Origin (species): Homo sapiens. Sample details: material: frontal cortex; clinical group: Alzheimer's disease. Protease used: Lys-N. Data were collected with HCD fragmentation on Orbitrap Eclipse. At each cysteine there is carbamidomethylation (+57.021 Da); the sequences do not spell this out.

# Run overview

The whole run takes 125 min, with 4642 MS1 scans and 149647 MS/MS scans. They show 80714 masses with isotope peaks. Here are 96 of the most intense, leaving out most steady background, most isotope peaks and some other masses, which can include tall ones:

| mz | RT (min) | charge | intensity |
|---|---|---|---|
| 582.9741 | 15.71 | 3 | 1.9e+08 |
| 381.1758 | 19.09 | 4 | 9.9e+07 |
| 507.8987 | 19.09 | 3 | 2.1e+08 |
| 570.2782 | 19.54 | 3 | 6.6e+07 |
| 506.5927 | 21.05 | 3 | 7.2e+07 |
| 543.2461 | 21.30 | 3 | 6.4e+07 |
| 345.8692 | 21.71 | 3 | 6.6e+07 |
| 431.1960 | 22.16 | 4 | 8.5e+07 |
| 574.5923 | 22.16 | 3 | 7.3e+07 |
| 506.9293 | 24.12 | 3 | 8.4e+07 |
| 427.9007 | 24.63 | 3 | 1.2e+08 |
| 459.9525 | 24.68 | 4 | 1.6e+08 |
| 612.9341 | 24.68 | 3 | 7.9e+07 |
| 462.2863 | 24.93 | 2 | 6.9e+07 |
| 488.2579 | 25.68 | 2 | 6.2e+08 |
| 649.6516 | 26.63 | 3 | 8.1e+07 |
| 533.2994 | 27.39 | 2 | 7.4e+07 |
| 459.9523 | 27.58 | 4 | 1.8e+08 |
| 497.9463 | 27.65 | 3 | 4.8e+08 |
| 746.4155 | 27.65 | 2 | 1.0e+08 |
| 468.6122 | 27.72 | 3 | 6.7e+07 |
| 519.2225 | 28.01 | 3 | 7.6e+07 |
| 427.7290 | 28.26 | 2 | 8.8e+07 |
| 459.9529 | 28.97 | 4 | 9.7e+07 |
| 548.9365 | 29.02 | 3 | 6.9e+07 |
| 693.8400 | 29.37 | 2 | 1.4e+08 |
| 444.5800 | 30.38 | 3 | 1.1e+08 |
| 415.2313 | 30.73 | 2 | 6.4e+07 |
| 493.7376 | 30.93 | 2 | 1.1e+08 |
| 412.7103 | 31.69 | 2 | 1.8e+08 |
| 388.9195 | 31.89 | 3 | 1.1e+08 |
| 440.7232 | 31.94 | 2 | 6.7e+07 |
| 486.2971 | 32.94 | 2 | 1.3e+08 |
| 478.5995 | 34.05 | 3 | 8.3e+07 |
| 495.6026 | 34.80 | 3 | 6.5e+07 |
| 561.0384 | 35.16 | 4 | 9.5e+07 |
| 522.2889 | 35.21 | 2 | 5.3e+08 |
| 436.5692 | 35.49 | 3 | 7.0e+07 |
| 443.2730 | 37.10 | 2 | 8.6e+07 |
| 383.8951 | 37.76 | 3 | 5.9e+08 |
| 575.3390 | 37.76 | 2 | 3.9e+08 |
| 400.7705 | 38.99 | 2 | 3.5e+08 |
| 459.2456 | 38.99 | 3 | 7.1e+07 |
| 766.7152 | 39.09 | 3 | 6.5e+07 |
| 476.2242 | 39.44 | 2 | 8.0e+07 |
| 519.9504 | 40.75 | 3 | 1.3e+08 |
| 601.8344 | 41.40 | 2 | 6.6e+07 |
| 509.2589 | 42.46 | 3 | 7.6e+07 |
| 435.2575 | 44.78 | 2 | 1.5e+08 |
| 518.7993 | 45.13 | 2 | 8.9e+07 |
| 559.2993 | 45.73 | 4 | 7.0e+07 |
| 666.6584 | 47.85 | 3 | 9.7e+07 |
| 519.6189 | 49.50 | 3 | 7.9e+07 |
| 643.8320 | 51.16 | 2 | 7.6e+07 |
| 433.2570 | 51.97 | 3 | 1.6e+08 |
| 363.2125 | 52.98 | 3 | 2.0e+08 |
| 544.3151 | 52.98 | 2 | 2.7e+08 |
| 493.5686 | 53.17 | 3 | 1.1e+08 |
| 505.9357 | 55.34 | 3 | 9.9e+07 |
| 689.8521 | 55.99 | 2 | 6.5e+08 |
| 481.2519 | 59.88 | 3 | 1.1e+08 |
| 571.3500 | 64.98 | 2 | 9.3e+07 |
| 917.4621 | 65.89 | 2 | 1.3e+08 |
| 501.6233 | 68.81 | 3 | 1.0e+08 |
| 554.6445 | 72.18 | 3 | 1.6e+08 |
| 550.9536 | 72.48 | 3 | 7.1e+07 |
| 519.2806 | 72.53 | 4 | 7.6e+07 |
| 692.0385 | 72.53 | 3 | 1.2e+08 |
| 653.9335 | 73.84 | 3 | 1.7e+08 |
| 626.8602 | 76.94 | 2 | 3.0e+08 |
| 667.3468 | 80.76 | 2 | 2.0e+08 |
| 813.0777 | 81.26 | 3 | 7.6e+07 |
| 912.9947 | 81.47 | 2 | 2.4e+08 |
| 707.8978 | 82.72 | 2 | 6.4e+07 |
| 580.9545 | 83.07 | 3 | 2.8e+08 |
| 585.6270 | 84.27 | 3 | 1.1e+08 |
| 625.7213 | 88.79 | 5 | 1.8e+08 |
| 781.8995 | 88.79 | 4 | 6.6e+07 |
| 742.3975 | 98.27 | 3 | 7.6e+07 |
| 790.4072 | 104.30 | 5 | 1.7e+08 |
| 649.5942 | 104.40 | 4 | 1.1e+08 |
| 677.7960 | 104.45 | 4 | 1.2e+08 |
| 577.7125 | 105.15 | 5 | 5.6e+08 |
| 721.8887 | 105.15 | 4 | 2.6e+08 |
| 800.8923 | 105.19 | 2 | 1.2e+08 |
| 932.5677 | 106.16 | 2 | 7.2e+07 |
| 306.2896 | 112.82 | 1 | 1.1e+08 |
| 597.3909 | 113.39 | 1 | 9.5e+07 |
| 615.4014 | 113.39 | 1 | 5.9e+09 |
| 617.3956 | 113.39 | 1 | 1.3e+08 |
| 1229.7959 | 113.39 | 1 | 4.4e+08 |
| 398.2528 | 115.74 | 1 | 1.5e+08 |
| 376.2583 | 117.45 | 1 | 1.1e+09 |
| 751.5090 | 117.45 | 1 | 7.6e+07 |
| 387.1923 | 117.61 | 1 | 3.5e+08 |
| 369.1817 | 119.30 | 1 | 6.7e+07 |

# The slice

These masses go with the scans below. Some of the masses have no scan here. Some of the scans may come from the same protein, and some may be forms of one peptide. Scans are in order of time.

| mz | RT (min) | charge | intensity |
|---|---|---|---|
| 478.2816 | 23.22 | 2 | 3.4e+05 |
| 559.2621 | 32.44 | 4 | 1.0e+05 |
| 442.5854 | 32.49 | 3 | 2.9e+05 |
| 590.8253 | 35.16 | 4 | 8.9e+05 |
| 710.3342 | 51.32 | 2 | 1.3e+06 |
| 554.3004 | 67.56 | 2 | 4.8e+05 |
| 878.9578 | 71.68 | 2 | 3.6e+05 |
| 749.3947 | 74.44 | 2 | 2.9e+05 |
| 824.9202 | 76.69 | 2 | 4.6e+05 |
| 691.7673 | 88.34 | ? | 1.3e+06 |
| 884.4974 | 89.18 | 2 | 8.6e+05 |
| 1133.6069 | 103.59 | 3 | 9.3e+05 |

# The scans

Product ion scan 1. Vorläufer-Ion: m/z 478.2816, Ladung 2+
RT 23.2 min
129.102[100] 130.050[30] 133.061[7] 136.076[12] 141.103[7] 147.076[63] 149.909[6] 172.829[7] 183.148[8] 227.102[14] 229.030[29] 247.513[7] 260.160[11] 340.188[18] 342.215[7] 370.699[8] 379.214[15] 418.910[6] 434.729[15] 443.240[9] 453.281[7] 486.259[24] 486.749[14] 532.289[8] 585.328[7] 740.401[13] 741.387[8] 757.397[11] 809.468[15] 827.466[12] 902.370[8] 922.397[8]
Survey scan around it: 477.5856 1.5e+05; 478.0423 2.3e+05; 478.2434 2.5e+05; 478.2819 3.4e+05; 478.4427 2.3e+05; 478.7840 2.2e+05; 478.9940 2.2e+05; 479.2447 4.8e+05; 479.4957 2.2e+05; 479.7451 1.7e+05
Candidate: KNKVPELQ [99%]
From: Cytochrome c oxidase subunit 7A2-like, mitochondrial (COX7A2L, O14548)
Peak labels: 147.076 -> y1+, 260.160 -> y2+, 486.259 -> y4+, 585.328 -> y5+, 827.466 -> y7+, 130.050 -> y1-NH3+, 453.281 -> b4-NH3+, 340.188 -> b6-NH3++, 342.215 -> internal-NKV

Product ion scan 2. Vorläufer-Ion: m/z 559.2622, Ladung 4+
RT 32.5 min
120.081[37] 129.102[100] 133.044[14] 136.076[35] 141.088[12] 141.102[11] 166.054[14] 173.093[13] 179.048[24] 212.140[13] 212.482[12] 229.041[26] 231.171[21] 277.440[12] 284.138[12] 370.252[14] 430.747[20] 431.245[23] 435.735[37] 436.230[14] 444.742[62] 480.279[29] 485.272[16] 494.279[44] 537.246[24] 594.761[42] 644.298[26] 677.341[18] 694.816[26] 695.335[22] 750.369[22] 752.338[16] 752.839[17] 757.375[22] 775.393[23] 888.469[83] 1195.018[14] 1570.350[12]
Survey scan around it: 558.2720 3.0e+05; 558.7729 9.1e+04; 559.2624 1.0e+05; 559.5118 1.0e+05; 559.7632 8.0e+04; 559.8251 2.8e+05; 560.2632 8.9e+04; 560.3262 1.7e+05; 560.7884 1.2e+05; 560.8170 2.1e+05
Candidate: KVEWTSDTVDNEHMGRRSS [90%]
From: E3 ubiquitin-protein ligase PPP1R11 (PPP1R11, O60927)
Peak labels: 537.246 -> y9++, 594.761 -> y10++, 644.298 -> y11++, 694.816 -> y12++, 752.338 -> y13++, 752.839 -> y13++ isotope

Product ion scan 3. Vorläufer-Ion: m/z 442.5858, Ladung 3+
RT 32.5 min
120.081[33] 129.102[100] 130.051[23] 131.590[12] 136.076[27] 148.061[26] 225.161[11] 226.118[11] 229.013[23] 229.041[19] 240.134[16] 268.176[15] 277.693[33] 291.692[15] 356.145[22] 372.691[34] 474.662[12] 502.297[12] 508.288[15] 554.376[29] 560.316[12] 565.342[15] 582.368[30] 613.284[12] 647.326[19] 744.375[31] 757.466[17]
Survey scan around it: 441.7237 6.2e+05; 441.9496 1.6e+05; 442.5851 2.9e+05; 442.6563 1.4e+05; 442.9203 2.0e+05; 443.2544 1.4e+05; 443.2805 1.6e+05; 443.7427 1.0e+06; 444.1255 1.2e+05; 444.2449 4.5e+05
Candidate: KRPSLPEEEKL [60%]
From: Adhesion G protein-coupled receptor B1 (ADGRB1, O14514), if the peptide is right
Peak labels: 647.326 -> y5+, 744.375 -> y6+, 372.691 -> y6++, 582.368 -> b5+, 291.692 -> b5++, 268.176 -> b2-NH3+, 565.342 -> b5-NH3+, 554.376 -> a5+, 356.145 -> internal-PEE, 613.284 -> internal-PEEEK

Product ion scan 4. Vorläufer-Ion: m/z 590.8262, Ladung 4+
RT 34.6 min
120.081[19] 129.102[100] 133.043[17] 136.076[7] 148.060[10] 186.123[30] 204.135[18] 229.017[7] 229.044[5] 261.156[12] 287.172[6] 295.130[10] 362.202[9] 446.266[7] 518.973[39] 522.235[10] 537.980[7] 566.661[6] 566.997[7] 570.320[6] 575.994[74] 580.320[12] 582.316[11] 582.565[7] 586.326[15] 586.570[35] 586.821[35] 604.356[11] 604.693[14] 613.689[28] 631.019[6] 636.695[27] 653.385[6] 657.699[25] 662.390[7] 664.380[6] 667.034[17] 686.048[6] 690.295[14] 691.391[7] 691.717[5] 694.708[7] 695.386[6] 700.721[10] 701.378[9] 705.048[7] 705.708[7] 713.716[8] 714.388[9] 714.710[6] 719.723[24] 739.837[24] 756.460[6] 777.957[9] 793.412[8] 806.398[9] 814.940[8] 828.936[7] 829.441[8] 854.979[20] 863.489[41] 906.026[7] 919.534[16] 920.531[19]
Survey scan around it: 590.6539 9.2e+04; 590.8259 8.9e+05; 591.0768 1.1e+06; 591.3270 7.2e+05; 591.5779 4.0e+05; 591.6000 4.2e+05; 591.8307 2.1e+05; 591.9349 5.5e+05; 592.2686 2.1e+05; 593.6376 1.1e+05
Candidate: KRLTERSRVITVDGNICTGKG [90%]
From: NADH dehydrogenase [ubiquinone] 1 alpha subcomplex subunit 10, mitochondrial (NDUFA10, O95299)
Peak labels: 204.135 -> y2+, 261.156 -> y3+, 362.202 -> y4+, 522.235 -> y5+, 777.957 -> b13++, 518.973 -> b13+++, 537.980 -> b14+++, 863.489 -> b15++, 575.994 -> b15+++, 613.689 -> b16+++, 667.034 -> b17+++, 700.721 -> b18+++, 719.723 -> b19+++, 186.123 -> y2-H2O+, 662.390 -> b11-NH3++, 854.979 -> b15-NH3++, 586.326 -> precursor-H2O++++, 586.570 -> precursor-NH3++++, 287.172 -> internal-TGK, 133.043 -> imm. C(cam), 586.821 -> precursor-NH3++++ isotope

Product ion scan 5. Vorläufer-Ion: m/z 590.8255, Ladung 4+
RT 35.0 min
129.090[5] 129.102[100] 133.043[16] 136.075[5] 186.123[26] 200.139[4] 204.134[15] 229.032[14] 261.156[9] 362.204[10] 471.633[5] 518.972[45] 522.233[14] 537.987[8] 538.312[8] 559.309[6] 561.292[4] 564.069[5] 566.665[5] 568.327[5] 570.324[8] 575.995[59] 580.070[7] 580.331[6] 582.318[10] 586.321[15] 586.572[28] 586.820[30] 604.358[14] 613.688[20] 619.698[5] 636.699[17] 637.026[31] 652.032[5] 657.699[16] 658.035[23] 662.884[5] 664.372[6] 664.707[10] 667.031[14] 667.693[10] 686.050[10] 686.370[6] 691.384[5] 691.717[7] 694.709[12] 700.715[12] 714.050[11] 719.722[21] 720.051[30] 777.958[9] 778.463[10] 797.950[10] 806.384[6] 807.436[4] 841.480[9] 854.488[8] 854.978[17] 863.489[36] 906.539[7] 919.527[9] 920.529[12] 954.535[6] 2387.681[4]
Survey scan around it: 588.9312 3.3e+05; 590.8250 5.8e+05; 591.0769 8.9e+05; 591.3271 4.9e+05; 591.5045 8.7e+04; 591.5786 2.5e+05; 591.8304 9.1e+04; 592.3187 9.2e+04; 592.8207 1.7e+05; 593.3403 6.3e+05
Same precursor as scan 4 and at about the same time. Shared peaks include that scan's b16+++, b17+++, b18+++, b19+++, y2+, y3+, y4+ and y5+.
Candidate: KRLTERSRVITVDGNICTGKG [90%]
From: NADH dehydrogenase [ubiquinone] 1 alpha subcomplex subunit 10, mitochondrial (NDUFA10, O95299)
Peak labels: 204.134 -> y2+, 261.156 -> y3+, 362.204 -> y4+, 522.233 -> y5+, 806.384 -> y8+, 777.958 -> b13++, 518.972 -> b13+++, 863.489 -> b15++, 575.995 -> b15+++, 613.688 -> b16+++, 667.031 -> b17+++, 700.715 -> b18+++, 719.722 -> b19+++, 186.123 -> y2-H2O+, 854.488 -> b7-NH3+, 797.950 -> b14-NH3++, 854.978 -> b15-NH3++, 586.321 -> precursor-H2O++++, 586.572 -> precursor-NH3++++, 133.043 -> imm. C(cam), 586.820 -> precursor-NH3++++ isotope, 720.051 -> b19+++ isotope, 778.463 -> b13++ isotope

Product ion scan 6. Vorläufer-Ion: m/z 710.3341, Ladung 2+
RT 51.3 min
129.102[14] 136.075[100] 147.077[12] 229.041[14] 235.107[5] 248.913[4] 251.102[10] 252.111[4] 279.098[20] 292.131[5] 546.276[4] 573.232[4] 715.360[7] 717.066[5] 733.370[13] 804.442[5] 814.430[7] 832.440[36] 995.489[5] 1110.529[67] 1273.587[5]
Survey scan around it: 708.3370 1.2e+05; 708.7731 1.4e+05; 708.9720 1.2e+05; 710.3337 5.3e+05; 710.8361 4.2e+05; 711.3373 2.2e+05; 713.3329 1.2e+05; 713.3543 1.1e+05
Candidate: KLTSDSTVYDYAG [90%]
From: Cytochrome c oxidase subunit 7A2-like, mitochondrial (COX7A2L, O14548)
Peak labels: 147.077 -> y2+, 733.370 -> b7+, 832.440 -> b8+, 995.489 -> b9+, 1110.529 -> b10+, 1273.587 -> b11+, 292.131 -> y3-H2O+, 715.360 -> b7-H2O+, 814.430 -> b8-H2O+, 804.442 -> a8+, 235.107 -> internal-YA, 251.102 -> internal-YD-CO, 279.098 -> internal-YD, 136.075 -> imm. Y

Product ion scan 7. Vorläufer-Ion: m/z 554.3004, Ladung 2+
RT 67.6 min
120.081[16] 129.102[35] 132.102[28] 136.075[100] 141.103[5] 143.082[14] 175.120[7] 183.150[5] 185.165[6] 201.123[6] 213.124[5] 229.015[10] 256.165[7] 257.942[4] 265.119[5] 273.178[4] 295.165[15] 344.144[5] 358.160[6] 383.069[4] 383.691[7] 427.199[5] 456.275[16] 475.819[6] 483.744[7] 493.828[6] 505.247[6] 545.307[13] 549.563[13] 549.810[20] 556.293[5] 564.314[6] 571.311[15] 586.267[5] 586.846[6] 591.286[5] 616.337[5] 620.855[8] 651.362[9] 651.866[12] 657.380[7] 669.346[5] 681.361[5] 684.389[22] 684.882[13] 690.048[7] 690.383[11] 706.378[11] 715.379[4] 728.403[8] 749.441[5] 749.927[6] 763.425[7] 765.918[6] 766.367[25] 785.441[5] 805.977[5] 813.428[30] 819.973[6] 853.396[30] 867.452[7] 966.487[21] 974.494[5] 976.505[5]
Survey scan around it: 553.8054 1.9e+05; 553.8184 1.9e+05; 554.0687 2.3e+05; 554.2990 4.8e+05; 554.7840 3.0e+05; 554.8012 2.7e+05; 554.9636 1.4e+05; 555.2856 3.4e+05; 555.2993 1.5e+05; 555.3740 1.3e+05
Candidate: KVVEDIEYL [99%]
From: NADH dehydrogenase [ubiquinone] 1 alpha subcomplex subunit 10, mitochondrial (NDUFA10, O95299)
Peak labels: 132.102 -> y1+, 295.165 -> y2+, 456.275 -> b4+, 571.311 -> b5+, 684.389 -> b6+, 813.428 -> b7+, 976.505 -> b8+, 785.441 -> a7+, 344.144 -> internal-VED, 358.160 -> internal-EDI, 136.075 -> imm. Y

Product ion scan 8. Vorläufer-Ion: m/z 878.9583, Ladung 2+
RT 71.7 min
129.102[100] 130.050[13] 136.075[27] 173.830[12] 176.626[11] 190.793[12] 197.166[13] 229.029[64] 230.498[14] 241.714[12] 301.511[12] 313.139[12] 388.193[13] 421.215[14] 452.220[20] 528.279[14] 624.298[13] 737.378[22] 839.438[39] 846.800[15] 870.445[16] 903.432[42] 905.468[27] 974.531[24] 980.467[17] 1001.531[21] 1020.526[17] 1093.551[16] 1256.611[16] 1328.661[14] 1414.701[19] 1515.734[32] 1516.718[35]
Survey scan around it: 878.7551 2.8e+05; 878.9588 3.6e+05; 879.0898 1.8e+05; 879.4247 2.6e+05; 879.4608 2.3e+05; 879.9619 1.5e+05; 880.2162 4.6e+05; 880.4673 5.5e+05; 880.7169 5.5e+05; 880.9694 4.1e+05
Candidate: KITSAYLQDIENAYK [99%]
From: NADH dehydrogenase [ubiquinone] 1 alpha subcomplex subunit 10, mitochondrial (NDUFA10, O95299)
Peak labels: 624.298 -> y5+, 737.378 -> y6+, 980.467 -> y8+, 1093.551 -> y9+, 1256.611 -> y10+, 1414.701 -> y12+, 1515.734 -> y13+, 1020.526 -> b9+, 129.102 -> y1-H2O+, 870.445 -> precursor-NH3++, 136.075 -> imm. Y

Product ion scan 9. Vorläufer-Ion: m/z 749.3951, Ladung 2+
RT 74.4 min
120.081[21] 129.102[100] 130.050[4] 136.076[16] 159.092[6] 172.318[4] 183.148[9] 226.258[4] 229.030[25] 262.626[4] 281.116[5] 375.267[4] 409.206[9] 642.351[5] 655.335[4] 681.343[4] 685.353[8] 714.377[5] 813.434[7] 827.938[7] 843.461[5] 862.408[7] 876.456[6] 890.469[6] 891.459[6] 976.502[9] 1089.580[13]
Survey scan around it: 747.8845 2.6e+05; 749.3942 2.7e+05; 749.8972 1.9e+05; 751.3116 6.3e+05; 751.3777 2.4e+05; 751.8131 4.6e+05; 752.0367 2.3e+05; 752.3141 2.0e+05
Relative to scan 7, the neutral mass is about 390.19 Da heavier. The peaks in common include scan 7's b7+ and b8+. Moved by the same mass: that scan's y2+ to 685.353 (y5+ here).
Candidate: KVVEDIEYLKFD [90%]
From: NADH dehydrogenase [ubiquinone] 1 alpha subcomplex subunit 10, mitochondrial (NDUFA10, O95299)
Peak labels: 281.116 -> y2+, 409.206 -> y3+, 685.353 -> y5+, 813.434 -> b7+, 976.502 -> b8+, 1089.580 -> b9+, 120.081 -> imm. F, 136.076 -> imm. Y

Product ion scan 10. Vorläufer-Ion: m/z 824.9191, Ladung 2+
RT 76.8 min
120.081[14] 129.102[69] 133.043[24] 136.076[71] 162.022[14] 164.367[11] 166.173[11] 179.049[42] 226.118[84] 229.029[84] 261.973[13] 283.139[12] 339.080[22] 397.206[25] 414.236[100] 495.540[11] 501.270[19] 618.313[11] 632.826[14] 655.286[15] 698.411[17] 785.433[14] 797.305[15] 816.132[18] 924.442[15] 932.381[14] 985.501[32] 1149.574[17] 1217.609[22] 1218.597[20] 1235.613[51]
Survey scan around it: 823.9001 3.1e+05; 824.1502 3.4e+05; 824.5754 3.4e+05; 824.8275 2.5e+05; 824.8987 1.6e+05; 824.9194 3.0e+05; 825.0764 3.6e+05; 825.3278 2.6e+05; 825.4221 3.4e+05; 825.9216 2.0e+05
Candidate: KLAGAWASEAYSPQGL [90%]
From: Cytochrome c oxidase subunit 7A2-like, mitochondrial (COX7A2L, O14548)
Peak labels: 414.236 -> y4+, 501.270 -> y5+, 698.411 -> b7+, 785.433 -> b8+, 985.501 -> b10+, 1235.613 -> b12+, 618.313 -> b12++, 397.206 -> y4-NH3+, 1217.609 -> b12-H2O+, 1218.597 -> b12-NH3+, 226.118 -> internal-PQ, 283.139 -> internal-PQG, 136.076 -> imm. Y

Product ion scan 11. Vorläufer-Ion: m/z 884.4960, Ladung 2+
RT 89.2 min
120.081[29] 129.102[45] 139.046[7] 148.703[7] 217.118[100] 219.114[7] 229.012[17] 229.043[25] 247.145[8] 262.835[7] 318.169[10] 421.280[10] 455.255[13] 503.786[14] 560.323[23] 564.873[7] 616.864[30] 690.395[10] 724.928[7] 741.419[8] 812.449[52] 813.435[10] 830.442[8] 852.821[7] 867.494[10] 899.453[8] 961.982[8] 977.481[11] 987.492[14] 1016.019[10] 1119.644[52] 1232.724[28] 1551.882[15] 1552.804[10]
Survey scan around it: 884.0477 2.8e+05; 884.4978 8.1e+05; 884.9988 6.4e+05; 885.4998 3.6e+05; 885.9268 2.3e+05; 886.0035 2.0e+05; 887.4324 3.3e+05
Candidate: KPVVSTEAPPIIFATPT [99%]
From: Cytochrome c oxidase subunit 7A2-like, mitochondrial (COX7A2L, O14548)
Peak labels: 217.118 -> y2+, 318.169 -> y3+, 741.419 -> b7+, 812.449 -> b8+, 455.255 -> b9++, 503.786 -> b10++, 1119.644 -> b11+, 560.323 -> b11++, 1232.724 -> b12+, 616.864 -> b12++, 690.395 -> b13++, 1551.882 -> b15+, 219.114 -> internal-FA, 421.280 -> internal-PPII, 120.081 -> imm. F

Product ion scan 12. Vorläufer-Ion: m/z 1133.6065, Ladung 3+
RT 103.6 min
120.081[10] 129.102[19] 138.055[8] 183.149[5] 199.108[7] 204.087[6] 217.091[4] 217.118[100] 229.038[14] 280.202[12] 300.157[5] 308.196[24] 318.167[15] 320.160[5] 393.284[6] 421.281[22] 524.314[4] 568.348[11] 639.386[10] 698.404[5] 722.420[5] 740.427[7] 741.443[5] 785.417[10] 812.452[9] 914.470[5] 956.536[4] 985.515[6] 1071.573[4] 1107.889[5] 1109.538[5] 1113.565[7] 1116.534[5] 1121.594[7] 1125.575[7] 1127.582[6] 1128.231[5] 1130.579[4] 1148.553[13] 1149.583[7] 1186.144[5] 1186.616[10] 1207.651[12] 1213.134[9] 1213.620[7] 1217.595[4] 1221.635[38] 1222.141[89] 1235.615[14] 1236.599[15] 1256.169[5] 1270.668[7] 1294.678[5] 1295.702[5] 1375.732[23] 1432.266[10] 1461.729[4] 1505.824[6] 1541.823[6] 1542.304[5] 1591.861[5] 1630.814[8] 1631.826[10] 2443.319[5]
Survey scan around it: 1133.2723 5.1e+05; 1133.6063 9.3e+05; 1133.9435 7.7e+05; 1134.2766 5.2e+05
Compared with scan 11, the neutral mass is about 1630.82 Da heavier. Shared peaks include scan 11's y2+ and y3+. Moved by the same mass, divided by the ion's charge: scan 11's b9++ to 1270.668 (b25++ here), b11++ to 1375.732 (b27++ here), b12++ to 1432.266 (b28++ here), b13++ to 1505.824 (b29++ here).
Candidate: KLAGAWASEAYSPQ[+0.9840]GLKPVVSTEAPPIIFATPT [85%]
From: Cytochrome c oxidase subunit 7A2-like, mitochondrial (COX7A2L, O14548)
Peak labels: 217.118 -> y2+, 318.167 -> y3+, 956.536 -> y9+, 1207.651 -> y23++, 698.404 -> b7+, 785.417 -> b8+, 914.470 -> b9+, 985.515 -> b10+, 1148.553 -> b11+, 1235.615 -> b12+, 1461.729 -> b14+, 1631.826 -> b16+, 1071.573 -> b21++, 1186.616 -> b23++, 1222.141 -> b24++, 1270.668 -> b25++, 1375.732 -> b27++, 1432.266 -> b28++, 1505.824 -> b29++, 1591.861 -> b31++, 199.108 -> y2-H2O+, 300.157 -> y3-H2O+, 1130.579 -> b11-H2O+, 1217.595 -> b12-H2O+, 1113.565 -> b22-NH3++, 1213.134 -> b24-H2O++, 1213.620 -> b24-NH3++, 1127.582 -> precursor-H2O+++, 308.196 -> internal-PPI, 320.160 -> internal-FAT, 421.281 -> internal-PPII, 639.386 -> internal-PPIIFA, 120.081 -> imm. F

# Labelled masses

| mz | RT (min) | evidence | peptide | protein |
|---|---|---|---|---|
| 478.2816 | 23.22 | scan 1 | KNKVPELQ | COX7A2L |
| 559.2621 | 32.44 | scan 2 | KVEWTSDTVDNEHMGRRSS | PPP1R11 |
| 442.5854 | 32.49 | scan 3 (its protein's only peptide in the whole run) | KRPSLPEEEKL (uncertain) | ADGRB1, if the peptide is right (rests on one peptide) |
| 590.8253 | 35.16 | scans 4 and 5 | KRLTERSRVITVDGNICTGKG | NDUFA10 |
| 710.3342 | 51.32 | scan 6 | KLTSDSTVYDYAG | COX7A2L |
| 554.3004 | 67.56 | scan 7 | KVVEDIEYL | NDUFA10 |
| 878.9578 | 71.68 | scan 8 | KITSAYLQDIENAYK | NDUFA10 |
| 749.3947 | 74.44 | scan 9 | KVVEDIEYLKFD | NDUFA10 |
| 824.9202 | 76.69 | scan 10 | KLAGAWASEAYSPQGL | COX7A2L |
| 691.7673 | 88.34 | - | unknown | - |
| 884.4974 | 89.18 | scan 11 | KPVVSTEAPPIIFATPT | COX7A2L |
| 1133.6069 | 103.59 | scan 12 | KLAGAWASEAYSPQ[+0.9840]GLKPVVSTEAPPIIFATPT | COX7A2L |

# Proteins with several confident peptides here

- Scans 1, 6, 10, 11 and 12: 5 peptides of Cytochrome c oxidase subunit 7A2-like, mitochondrial (COX7A2L, O14548). These scans cover residues 11-64 of its 114 residues.
- Scans 4, 5, 7, 8 and 9: 4 peptides of NADH dehydrogenase [ubiquinone] 1 alpha subcomplex subunit 10, mitochondrial (NDUFA10, O95299). These scans cover residues 51-71, 228-242 and 268-279 of its 355 residues.